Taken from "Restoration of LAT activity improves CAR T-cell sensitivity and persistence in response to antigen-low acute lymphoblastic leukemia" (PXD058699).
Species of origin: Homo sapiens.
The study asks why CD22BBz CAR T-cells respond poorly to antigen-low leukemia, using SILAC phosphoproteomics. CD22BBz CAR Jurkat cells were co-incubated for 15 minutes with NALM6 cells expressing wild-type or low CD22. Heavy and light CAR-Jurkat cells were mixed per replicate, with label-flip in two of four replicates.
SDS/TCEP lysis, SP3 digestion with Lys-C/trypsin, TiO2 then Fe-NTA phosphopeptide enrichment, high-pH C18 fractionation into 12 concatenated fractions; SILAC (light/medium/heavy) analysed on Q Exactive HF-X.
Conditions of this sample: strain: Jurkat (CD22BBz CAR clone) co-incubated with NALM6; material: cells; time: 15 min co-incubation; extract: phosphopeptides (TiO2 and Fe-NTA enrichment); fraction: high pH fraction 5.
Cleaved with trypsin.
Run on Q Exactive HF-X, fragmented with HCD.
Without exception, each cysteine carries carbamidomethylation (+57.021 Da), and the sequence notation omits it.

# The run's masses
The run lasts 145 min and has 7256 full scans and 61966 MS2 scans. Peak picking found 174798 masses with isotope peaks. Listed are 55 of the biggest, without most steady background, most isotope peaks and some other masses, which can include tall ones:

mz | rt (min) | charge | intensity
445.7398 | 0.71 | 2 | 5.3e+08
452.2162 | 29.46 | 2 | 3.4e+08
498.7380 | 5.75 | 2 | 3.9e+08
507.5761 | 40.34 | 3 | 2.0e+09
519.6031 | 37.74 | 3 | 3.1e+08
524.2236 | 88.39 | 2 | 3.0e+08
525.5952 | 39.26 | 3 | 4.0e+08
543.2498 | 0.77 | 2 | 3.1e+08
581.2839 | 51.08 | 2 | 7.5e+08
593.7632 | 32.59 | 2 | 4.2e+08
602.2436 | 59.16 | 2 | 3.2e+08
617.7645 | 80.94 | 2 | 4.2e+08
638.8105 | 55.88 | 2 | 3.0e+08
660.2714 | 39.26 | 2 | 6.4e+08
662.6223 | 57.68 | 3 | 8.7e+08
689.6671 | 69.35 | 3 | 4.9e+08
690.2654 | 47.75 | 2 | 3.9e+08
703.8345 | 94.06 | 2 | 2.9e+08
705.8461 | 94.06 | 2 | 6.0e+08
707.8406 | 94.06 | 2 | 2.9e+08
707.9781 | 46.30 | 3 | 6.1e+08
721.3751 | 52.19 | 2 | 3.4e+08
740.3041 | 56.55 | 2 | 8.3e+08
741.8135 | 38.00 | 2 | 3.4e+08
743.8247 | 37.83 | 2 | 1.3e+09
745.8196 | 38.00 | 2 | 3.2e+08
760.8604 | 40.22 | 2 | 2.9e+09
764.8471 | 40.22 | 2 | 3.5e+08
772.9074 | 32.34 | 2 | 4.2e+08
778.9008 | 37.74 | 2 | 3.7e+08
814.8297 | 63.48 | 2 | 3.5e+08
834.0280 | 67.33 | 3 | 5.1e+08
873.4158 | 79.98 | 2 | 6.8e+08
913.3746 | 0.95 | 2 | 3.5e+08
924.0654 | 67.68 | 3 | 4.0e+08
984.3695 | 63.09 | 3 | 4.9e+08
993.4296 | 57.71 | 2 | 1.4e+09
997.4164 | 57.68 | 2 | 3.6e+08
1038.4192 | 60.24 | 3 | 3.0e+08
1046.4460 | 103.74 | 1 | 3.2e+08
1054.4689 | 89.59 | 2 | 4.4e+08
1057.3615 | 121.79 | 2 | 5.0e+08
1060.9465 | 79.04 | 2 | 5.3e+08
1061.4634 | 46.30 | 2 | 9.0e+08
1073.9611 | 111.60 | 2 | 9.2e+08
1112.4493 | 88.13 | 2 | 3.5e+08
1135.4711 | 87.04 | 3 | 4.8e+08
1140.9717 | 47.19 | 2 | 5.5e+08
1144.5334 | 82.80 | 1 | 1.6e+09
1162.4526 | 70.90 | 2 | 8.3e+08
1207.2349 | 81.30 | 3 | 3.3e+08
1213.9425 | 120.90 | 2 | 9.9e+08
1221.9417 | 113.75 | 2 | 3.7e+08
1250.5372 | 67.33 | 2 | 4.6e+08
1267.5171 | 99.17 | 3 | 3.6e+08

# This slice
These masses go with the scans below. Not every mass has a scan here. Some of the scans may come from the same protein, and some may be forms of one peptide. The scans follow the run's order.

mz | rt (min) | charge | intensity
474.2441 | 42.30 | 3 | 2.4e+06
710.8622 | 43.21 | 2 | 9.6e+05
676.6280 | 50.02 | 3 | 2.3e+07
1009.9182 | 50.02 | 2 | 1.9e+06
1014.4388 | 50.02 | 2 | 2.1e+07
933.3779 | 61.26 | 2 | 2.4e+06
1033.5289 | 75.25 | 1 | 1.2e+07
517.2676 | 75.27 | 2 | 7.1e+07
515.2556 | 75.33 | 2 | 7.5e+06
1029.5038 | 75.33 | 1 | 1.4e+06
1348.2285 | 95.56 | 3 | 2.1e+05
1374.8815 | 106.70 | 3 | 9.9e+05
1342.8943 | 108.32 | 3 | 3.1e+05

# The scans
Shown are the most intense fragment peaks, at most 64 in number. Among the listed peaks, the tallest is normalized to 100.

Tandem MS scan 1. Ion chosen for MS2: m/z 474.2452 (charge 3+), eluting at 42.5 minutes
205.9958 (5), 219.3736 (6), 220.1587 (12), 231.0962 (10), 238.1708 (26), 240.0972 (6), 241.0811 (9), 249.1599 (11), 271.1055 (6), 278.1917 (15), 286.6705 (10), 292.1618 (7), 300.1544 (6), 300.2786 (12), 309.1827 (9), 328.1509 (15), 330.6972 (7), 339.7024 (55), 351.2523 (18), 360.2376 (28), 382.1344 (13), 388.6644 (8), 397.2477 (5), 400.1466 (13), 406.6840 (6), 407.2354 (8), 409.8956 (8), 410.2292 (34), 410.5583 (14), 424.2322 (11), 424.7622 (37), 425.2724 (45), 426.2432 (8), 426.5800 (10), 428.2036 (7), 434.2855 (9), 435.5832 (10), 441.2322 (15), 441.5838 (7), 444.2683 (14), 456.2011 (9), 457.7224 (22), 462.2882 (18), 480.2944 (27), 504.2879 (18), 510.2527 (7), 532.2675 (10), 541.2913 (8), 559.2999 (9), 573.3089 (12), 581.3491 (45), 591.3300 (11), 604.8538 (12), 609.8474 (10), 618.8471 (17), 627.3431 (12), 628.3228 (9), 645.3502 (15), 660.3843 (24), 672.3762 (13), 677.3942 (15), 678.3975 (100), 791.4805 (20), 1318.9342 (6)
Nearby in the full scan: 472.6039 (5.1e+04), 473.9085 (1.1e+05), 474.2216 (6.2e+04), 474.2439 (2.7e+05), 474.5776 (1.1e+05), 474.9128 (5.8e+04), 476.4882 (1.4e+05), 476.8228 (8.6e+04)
Labelled peaks: 220.16 y2-H2O, 231.10 TE internal, 238.17 y2, 271.11 b3-H3PO4, 328.15 PTE internal, 330.70 y6-H2O^2, 339.70 y6^2, 351.25 y3, 400.15 b4-H3PO4, 441.23 LPTE internal, 441.58 parent-H3PO4^3, 462.29 y4-H2O, 480.29 y4, 532.27 b5-H3PO4, 581.35 y5, 604.85 y11-H3PO4^2, 645.35 b6-H3PO4, 660.38 y6-H2O, 678.40 y6, 791.48 y7
Top candidate: NS(ph)SEK(+4)LPTELSK(+4) [favoured]; else NSS(ph)EK(+4)LPTELSK(+4) [outside chance]
The doubt is over which residue is modified.

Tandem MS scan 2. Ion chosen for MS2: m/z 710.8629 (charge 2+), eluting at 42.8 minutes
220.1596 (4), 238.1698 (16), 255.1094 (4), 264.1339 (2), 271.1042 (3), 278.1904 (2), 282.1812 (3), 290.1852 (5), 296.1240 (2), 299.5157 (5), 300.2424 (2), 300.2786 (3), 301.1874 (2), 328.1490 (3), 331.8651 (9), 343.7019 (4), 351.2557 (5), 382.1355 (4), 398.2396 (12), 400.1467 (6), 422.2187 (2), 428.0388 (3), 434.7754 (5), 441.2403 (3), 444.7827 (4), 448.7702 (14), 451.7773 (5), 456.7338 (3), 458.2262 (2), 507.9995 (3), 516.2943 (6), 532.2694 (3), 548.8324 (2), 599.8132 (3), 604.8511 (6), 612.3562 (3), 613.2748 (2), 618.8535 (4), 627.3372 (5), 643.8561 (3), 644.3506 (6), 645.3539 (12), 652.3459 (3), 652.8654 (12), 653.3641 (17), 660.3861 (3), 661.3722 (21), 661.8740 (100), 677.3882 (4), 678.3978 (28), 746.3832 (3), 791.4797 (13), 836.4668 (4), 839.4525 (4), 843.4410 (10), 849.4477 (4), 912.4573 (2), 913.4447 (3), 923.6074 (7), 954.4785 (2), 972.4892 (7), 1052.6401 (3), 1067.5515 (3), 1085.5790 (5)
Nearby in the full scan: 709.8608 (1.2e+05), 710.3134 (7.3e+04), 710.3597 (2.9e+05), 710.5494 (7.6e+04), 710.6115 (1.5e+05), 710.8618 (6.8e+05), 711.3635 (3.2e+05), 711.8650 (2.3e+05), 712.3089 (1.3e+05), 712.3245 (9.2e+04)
Labelled peaks: 220.16 y2-H2O, 238.17 y2, 271.10 b3-H3PO4, 328.15 PTE internal, 351.26 y3, 400.15 b4-H3PO4, 532.27 b5-H3PO4, 604.85 y11-H3PO4^2, 645.35 b6-H3PO4, 660.39 y6-H2O, 661.37 y6-NH3, 661.87 parent-H3PO4^2, 678.40 y6, 791.48 y7, 843.44 b8-H3PO4, 923.61 y8, 972.49 b9-H3PO4, 1052.64 y9, 1085.58 b10-H3PO4
Top candidate: NS(ph)SEK(+4)LPTELSK(+4) [uncertain]; else NSS(ph)EK(+4)LPTELSK(+4) [uncertain]
The doubt is over which residue is modified.

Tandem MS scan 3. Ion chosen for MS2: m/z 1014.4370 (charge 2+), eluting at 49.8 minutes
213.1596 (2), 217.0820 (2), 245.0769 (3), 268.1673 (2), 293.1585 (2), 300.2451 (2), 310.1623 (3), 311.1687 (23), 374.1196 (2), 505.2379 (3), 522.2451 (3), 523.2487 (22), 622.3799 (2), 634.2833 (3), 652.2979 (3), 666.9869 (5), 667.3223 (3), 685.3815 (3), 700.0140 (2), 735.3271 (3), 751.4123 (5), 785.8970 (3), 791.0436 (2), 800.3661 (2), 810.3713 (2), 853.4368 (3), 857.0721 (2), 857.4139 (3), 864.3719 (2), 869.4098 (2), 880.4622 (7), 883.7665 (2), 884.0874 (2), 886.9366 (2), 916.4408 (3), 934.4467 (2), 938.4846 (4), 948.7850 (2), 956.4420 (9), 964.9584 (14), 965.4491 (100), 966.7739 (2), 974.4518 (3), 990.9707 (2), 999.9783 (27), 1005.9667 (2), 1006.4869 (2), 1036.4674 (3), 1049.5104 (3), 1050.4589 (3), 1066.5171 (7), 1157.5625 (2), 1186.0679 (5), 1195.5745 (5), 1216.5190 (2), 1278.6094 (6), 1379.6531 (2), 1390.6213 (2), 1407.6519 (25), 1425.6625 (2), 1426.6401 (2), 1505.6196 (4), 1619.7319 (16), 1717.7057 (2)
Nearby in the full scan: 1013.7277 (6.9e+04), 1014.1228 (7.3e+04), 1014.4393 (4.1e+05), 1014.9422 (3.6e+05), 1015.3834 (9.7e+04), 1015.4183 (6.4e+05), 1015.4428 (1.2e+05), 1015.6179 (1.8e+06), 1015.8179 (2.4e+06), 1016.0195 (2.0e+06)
Labelled peaks: 293.16 y2-H2O, 311.17 y2, 505.24 y4-H2O, 523.25 y4, 622.38 b5, 634.28 y5-H2O, 652.30 y5, 735.33 y6-H3PO4, 751.41 b6, 810.37 b14-H3PO4^2, 864.37 y7-H3PO4, 880.46 b7, 965.45 parent-H3PO4^2, 1049.51 b9-NH3, 1066.52 b9, 1195.57 b10, 1278.61 b11-H3PO4, 1407.65 b12-H3PO4, 1505.62 b12, 1619.73 b14-H3PO4, 1717.71 b14
Top candidate: R(+6)AFQLEEGEET(ph)EPDCK(+4) [secure]

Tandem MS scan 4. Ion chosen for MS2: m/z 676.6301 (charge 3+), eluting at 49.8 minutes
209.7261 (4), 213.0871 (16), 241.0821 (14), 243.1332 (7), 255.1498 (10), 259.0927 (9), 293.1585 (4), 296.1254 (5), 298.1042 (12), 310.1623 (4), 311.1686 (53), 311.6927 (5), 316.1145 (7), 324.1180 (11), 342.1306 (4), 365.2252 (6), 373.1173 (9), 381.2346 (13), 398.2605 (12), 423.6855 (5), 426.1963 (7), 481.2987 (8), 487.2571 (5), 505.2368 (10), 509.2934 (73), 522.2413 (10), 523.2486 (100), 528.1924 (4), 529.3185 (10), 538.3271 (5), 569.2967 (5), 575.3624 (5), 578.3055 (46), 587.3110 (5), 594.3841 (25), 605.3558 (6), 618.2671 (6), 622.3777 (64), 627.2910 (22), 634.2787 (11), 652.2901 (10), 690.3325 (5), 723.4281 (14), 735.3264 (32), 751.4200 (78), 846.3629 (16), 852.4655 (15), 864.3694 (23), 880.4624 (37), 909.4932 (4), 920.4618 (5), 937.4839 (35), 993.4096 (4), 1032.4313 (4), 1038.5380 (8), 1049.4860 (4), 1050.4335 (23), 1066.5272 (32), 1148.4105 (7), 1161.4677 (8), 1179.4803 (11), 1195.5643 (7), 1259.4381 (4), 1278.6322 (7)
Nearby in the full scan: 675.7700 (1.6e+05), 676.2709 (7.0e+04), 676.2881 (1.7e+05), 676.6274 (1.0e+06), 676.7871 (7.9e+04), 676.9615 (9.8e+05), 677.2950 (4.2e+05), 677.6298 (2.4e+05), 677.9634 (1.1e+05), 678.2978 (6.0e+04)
The same neutral mass as scan 3, at another charge and at about the same time. Shared peaks include scan 3's b5, b6, b7, b9, b10, y2, y4 and y5.
Labelled peaks: 213.09 PD internal, 241.08 EE-H2O internal, 243.13 LE internal, 255.15 b4^2, 259.09 EE internal, 293.16 y2-H2O, 298.10 EEG-H2O internal, 311.17 y2, 311.69 b5^2, 316.11 EEG internal, 324.12 EPD-H2O internal, 342.13 EPD internal, 373.12 PDC internal, 381.23 b3, 426.20 y3, 481.30 a4, 505.24 y4-H2O, 509.29 b4, 523.25 y4, 594.38 a5, 605.36 b5-NH3, 622.38 b5, 634.28 y5-H2O, 652.29 y5, 723.43 a6, 735.33 y6-H3PO4, 751.42 b6, 852.47 a7, 864.37 y7-H3PO4, 880.46 b7, 909.49 a8, 920.46 b8-NH3, 937.48 b8, 993.41 y8-H3PO4, 1038.54 a9, 1050.43 y9-H3PO4, 1066.53 b9, 1148.41 y9, 1179.48 y10-H3PO4, 1195.56 b10, 1259.44 y10-H2O
Top candidate: R(+6)AFQLEEGEET(ph)EPDCK(+4) [secure]

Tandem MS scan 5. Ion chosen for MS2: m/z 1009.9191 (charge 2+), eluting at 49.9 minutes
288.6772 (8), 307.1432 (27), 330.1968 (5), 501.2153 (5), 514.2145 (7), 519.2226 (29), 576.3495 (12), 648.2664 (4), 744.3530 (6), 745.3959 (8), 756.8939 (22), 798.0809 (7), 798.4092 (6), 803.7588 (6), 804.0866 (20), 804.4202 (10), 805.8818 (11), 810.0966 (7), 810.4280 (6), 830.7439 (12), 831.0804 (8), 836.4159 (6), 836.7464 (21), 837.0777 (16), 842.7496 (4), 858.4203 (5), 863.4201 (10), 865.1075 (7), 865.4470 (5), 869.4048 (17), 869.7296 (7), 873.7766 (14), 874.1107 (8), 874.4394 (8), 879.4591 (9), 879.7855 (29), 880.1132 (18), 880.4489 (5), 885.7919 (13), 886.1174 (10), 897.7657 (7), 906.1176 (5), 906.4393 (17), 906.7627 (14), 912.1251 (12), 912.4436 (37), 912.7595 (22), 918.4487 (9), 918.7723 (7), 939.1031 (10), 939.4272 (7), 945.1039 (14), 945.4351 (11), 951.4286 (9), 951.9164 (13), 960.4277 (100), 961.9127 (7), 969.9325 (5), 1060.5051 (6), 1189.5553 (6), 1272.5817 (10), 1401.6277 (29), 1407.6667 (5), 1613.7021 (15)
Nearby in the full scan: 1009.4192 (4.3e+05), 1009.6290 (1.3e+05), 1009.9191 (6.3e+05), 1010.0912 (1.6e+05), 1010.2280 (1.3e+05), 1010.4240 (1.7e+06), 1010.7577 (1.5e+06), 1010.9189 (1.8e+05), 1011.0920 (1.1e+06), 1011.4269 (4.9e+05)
Labelled peaks: 307.14 y2, 501.22 y4-H2O, 519.22 y4, 648.27 y5, 745.40 b6, 874.44 b7, 960.43 parent-H3PO4^2, 1060.51 b9, 1189.56 b10, 1272.58 b11-H3PO4, 1401.63 b12-H3PO4, 1613.70 b14-H3PO4
Top candidate: RAFQLEEGEET(ph)EPDCK with an M+1 precursor [probable]

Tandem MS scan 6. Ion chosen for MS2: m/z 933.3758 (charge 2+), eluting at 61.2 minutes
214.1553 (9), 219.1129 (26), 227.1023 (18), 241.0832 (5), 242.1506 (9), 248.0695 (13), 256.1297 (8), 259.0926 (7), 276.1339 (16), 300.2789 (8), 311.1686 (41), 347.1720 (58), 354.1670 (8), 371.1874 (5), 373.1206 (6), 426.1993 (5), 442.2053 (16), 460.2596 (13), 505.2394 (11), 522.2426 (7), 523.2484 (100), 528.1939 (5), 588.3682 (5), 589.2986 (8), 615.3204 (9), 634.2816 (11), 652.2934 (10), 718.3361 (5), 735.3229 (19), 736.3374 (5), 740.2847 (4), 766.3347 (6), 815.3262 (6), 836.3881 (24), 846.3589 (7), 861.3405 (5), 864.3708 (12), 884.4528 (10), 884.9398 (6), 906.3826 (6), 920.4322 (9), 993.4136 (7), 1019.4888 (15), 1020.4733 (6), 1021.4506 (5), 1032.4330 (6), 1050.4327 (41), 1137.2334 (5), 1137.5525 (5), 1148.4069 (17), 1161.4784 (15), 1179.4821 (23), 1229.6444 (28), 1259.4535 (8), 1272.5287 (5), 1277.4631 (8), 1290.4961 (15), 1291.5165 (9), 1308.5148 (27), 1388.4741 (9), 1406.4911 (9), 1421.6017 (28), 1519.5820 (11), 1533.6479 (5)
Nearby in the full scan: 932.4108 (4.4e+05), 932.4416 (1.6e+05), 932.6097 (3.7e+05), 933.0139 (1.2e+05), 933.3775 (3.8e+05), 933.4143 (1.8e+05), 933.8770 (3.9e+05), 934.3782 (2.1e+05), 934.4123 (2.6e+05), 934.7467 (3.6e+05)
Compared with scan 3, this peptide measures about 162.12 Da lighter. Shared peaks include scan 3's y2, y4 and y5. Shifted by that mass: scan 3's b5 to 460.26 (b4 here), b6 to 589.30 (b5 here), b7 to 718.34 (b6 here).
Labelled peaks: 214.16 QL-CO internal, 219.11 b2, 227.10 EP internal, 241.08 EE-H2O internal, 242.15 QL internal, 259.09 EE internal, 276.13 FQ internal, 311.17 y2, 347.17 b3, 373.12 PDC internal, 426.20 y3, 460.26 b4, 505.24 y4-H2O, 523.25 y4, 589.30 b5, 634.28 y5-H2O, 652.29 y5, 718.34 b6, 735.32 y6-H3PO4, 815.33 y13-H2O^2, 864.37 y7-H3PO4, 993.41 y8-H3PO4, 1050.43 y9-H3PO4, 1148.41 y9, 1179.48 y10-H3PO4, 1259.45 y10-H2O, 1277.46 y10, 1308.51 y11-H3PO4, 1388.47 y11-H2O, 1406.49 y11, 1421.60 y12-H3PO4, 1519.58 y12
Top candidate: AFQLEEGEET(ph)EPDCK(+4) [secure]

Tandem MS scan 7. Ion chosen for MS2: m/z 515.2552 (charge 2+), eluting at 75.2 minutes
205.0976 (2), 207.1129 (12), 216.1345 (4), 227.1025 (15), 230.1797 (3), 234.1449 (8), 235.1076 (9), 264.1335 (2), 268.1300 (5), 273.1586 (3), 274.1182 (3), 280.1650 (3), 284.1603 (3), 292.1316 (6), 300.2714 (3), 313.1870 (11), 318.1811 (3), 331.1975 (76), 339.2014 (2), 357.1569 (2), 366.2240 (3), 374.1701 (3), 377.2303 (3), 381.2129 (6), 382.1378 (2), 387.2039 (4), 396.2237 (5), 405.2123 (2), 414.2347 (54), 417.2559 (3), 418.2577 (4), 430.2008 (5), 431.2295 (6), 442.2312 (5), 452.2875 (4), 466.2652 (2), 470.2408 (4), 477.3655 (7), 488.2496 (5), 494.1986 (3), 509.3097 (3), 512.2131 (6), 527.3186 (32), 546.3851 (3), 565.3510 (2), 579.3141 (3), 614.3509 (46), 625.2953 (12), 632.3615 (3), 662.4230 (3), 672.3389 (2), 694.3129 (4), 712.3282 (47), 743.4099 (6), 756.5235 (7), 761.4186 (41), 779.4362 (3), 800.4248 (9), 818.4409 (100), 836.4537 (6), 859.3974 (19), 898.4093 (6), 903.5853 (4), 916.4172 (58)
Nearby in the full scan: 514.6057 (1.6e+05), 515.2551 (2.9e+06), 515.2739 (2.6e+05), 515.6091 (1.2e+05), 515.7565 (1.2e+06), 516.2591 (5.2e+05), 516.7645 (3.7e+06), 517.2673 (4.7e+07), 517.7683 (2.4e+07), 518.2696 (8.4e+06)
Labelled peaks: 205.10 GF internal, 207.11 FS-CO internal, 216.13 y2-H2O, 234.14 y2, 235.11 FS internal, 274.12 GFS-H2O internal, 292.13 GFS internal, 313.19 y3-H2O, 318.18 b3, 331.20 y3, 381.21 y7-H3PO4^2, 382.14 SLT(ph) internal, 387.20 b4-H2O, 405.21 b4, 414.23 y4-H3PO4, 430.20 y7^2, 466.27 parent-H3PO4^2, 494.20 y4-H2O, 512.21 y4, 527.32 y5-H3PO4, 614.35 y6-H3PO4, 625.30 y5, 694.31 y6-H2O, 712.33 y6, 761.42 y7-H3PO4, 818.44 y8-H3PO4, 859.40 y7, 898.41 y8-H2O, 916.42 y8
Top candidate: LGFSLT(ph)PSK [secure]

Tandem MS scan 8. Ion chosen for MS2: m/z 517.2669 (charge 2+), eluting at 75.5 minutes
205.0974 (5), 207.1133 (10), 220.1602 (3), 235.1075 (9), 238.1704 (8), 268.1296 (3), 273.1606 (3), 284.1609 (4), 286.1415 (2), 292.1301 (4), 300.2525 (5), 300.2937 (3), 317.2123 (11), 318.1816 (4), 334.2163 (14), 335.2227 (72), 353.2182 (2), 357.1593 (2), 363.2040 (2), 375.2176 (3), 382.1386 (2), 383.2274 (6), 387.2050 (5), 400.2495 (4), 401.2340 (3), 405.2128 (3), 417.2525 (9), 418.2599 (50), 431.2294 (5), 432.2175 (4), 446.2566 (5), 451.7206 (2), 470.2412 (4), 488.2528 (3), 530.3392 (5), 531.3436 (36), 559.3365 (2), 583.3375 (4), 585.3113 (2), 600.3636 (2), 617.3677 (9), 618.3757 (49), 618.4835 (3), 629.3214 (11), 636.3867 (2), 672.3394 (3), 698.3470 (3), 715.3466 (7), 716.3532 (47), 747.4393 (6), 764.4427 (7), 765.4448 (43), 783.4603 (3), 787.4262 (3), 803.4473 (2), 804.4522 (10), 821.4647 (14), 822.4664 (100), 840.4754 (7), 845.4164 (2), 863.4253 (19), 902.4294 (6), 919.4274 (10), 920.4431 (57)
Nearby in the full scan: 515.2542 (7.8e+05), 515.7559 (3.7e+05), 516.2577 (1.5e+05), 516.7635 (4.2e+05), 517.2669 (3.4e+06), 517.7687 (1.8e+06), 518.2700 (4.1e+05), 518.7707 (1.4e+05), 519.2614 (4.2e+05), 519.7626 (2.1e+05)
Against scan 7, this peptide measures about 4.02 Da heavier. Recurring here: that scan's b3 and b4. Shifted by that mass: that scan's y2 to 238.17, y3 to 335.22, y5 to 629.32, y6 to 716.35, y7 to 863.43.
Labelled peaks: 205.10 GF internal, 207.11 FS-CO internal, 220.16 y2-H2O, 235.11 FS internal, 238.17 y2, 292.13 GFS internal, 317.21 y3-H2O, 318.18 b3, 335.22 y3, 382.14 SLT(ph) internal, 383.23 y7-H3PO4^2, 387.21 b4-H2O, 405.21 b4, 418.26 y4-H3PO4, 432.22 y7^2, 451.72 y8-H2O^2, 531.34 y5-H3PO4, 618.38 y6-H3PO4, 629.32 y5, 698.35 y6-H2O, 716.35 y6, 765.44 y7-H3PO4, 822.47 y8-H3PO4, 845.42 y7-H2O, 863.43 y7, 902.43 y8-H2O, 920.44 y8
Top candidate: LGFSLT(ph)PSK(+4) [secure]

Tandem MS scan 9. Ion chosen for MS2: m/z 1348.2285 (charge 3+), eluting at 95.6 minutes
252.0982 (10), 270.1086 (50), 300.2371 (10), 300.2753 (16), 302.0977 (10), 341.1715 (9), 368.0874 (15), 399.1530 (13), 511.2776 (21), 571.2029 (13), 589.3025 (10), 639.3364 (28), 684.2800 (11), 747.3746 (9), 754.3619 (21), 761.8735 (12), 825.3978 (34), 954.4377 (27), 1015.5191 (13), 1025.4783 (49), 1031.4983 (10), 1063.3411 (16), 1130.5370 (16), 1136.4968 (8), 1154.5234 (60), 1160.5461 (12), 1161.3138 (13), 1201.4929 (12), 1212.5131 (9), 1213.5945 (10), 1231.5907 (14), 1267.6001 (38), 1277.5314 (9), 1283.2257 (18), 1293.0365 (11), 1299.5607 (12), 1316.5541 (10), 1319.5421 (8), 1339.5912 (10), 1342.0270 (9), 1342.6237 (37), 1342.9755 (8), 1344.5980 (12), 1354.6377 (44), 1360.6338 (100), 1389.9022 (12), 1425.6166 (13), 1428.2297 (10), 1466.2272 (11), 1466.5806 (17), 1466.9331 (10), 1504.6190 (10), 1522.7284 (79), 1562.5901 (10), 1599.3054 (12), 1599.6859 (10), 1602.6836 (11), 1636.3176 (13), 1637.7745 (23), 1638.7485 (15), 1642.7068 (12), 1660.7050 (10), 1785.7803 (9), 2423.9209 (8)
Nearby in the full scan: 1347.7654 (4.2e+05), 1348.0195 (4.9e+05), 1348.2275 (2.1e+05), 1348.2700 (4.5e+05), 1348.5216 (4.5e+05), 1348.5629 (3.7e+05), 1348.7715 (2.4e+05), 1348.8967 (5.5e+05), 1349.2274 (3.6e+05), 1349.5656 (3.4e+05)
Labelled peaks: 302.10 GDE internal, 341.17 y2, 511.28 y4, 589.30 b5, 639.34 y5, 754.36 y6, 761.87 y14^2, 825.40 y7, 954.44 y8, 1015.52 b9, 1025.48 y9, 1130.54 b10, 1136.50 y10-H2O, 1154.52 y10, 1213.59 b11-H2O, 1231.59 b11, 1267.60 y11, 1293.04 y24-H3PO4^2, 1342.03 y24^2, 1342.62 b12-H2O, 1354.64 y12, 1360.63 b12, 1522.73 y14, 1637.77 y15, 1642.71 b15-NH3, 1785.78 b17-H3PO4
Top candidate: EAPER(+6)PSLEDTEPSDS(ph)GDEM(ox)MDPASLEAEADQGLCR(+6) [uncertain]; else EAPER(+6)PSLEDTEPS(ph)DSGDEMM(ox)DPASLEAEADQGLCR(+6) [outside chance]; else EAPER(+6)PSLEDTEPS(ph)DSGDEM(ox)MDPASLEAEADQGLCR(+6) [outside chance]
The doubt is over which residue is modified.

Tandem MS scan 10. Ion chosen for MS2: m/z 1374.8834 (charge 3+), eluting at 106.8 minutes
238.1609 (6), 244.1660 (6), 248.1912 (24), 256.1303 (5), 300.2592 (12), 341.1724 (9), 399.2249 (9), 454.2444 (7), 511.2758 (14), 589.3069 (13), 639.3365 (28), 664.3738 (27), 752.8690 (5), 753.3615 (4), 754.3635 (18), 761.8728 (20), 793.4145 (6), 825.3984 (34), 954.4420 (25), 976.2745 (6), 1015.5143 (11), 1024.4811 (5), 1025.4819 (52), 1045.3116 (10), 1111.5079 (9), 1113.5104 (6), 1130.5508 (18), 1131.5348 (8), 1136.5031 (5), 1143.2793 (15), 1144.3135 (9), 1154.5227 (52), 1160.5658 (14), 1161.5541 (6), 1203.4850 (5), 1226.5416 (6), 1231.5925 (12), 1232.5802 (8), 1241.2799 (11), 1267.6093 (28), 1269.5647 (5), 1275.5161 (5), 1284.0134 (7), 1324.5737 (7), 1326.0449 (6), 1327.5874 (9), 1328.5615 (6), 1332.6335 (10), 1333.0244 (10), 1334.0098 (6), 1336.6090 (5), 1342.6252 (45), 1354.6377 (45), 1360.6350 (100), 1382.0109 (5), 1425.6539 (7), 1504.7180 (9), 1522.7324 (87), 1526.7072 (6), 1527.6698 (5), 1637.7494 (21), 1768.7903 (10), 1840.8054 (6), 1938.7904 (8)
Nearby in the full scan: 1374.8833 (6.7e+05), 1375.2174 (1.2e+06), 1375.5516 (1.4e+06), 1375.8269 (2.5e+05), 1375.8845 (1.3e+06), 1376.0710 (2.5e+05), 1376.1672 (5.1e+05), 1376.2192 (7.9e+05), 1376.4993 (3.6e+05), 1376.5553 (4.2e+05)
Labelled peaks: 256.13 PAS internal, 341.17 y2, 511.28 y4, 589.31 b5, 639.34 y5, 752.87 y14-H2O^2, 753.36 y14-NH3^2, 754.36 y6, 761.87 y14^2, 825.40 y7, 954.44 y8, 1015.51 b9, 1025.48 y9, 1113.51 b10-NH3, 1130.55 b10, 1136.50 y10-H2O, 1154.52 y10, 1231.59 b11, 1267.61 y11, 1332.63 a12, 1333.02 y24-H3PO4^2, 1342.63 b12-H2O, 1354.64 y12, 1360.64 b12, 1382.01 y24^2, 1504.72 y14-H2O, 1522.73 y14, 1526.71 b14-H3PO4, 1637.75 y15, 1768.79 y16
Top candidate: EAPER(+6)PSLEDTEPS(ph)DS(ph)GDEM(ox)MDPASLEAEADQGLCR(+6) [favoured]; else EAPER(+6)PSLEDTEPS(ph)DS(ph)GDEMM(ox)DPASLEAEADQGLCR(+6) [outside chance]
The doubt is over which residue is modified.

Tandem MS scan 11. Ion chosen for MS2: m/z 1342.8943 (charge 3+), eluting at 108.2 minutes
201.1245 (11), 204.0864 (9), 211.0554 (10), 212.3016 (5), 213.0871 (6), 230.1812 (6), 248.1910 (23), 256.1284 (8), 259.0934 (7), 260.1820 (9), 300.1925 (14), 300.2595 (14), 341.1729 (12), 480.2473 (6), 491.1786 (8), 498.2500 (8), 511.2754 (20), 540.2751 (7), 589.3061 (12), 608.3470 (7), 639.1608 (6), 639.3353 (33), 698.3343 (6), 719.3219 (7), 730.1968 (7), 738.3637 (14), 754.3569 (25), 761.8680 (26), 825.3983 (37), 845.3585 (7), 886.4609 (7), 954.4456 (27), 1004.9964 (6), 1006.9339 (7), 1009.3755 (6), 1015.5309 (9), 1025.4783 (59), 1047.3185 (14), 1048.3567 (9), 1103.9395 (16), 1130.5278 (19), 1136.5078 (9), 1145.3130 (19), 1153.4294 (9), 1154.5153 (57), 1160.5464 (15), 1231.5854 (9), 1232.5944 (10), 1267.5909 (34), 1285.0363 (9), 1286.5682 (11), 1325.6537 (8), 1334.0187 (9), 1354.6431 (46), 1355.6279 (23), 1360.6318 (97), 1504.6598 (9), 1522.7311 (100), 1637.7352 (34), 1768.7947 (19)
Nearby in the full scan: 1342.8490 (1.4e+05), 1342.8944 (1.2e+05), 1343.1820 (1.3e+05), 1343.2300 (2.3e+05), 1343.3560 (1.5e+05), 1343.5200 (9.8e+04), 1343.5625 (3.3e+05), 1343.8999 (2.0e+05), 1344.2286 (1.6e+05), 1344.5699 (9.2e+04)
Labelled peaks: 201.12 SL internal, 213.09 DP internal, 256.13 PAS internal, 260.18 R(+6)P internal, 341.17 y2, 511.28 y4, 589.31 b5, 639.34 y5, 754.36 y6, 761.87 y14^2, 825.40 y7, 886.46 b8, 954.45 y8, 1015.53 b9, 1025.48 y9, 1130.53 b10, 1136.51 y10-H2O, 1154.52 y10, 1231.59 b11, 1232.59 b11 isotope, 1267.59 y11, 1285.04 y24-H3PO4^2, 1334.02 y24^2, 1354.64 y12, 1360.63 b12, 1522.73 y14, 1637.74 y15, 1768.79 y16
Top candidate: EAPER(+6)PSLEDTEPSDS(ph)GDEMMDPASLEAEADQGLCR(+6) [uncertain]; else EAPER(+6)PSLEDTEPS(ph)DSGDEMMDPASLEAEADQGLCR(+6) [uncertain]
The doubt is over which residue is modified.

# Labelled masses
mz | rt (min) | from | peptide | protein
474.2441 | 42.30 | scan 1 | NS(ph)SEK(+4)LPTELSK(+4) (site uncertain) | COIL
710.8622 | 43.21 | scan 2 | NS(ph)SEK(+4)LPTELSK(+4) (site uncertain) | COIL
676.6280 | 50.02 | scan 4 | R(+6)AFQLEEGEET(ph)EPDCK(+4) | COIL
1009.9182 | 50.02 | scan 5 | RAFQLEEGEET(ph)EPDCK with an M+1 precursor | COIL
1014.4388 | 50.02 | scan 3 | R(+6)AFQLEEGEET(ph)EPDCK(+4) | COIL
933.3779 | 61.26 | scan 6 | AFQLEEGEET(ph)EPDCK(+4) | COIL
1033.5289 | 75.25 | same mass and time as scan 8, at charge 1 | LGFSLT(ph)PSK(+4) | COIL
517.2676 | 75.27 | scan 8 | LGFSLT(ph)PSK(+4) | COIL
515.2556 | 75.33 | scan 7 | LGFSLT(ph)PSK | COIL
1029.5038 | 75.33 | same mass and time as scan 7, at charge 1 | LGFSLT(ph)PSK | COIL
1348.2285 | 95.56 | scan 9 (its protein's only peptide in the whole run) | EAPER(+6)PSLEDTEPSDS(ph)GDEM(ox)MDPASLEAEADQGLCR(+6) (site uncertain) | NSMCE4A (rests on one peptide)
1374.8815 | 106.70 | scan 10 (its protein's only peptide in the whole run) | EAPER(+6)PSLEDTEPS(ph)DS(ph)GDEM(ox)MDPASLEAEADQGLCR(+6) (site uncertain) | NSMCE4A (rests on one peptide)
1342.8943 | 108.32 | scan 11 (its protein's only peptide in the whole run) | EAPER(+6)PSLEDTEPSDS(ph)GDEMMDPASLEAEADQGLCR(+6) (site uncertain) | NSMCE4A (rests on one peptide)

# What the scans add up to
- Scans 1, 2, 3, 4, 5, 6, 7 and 8: 4 peptides of Coilin (COIL, P38432). These scans cover residues 112-127, 270-281 and 298-306 of its 576 residues.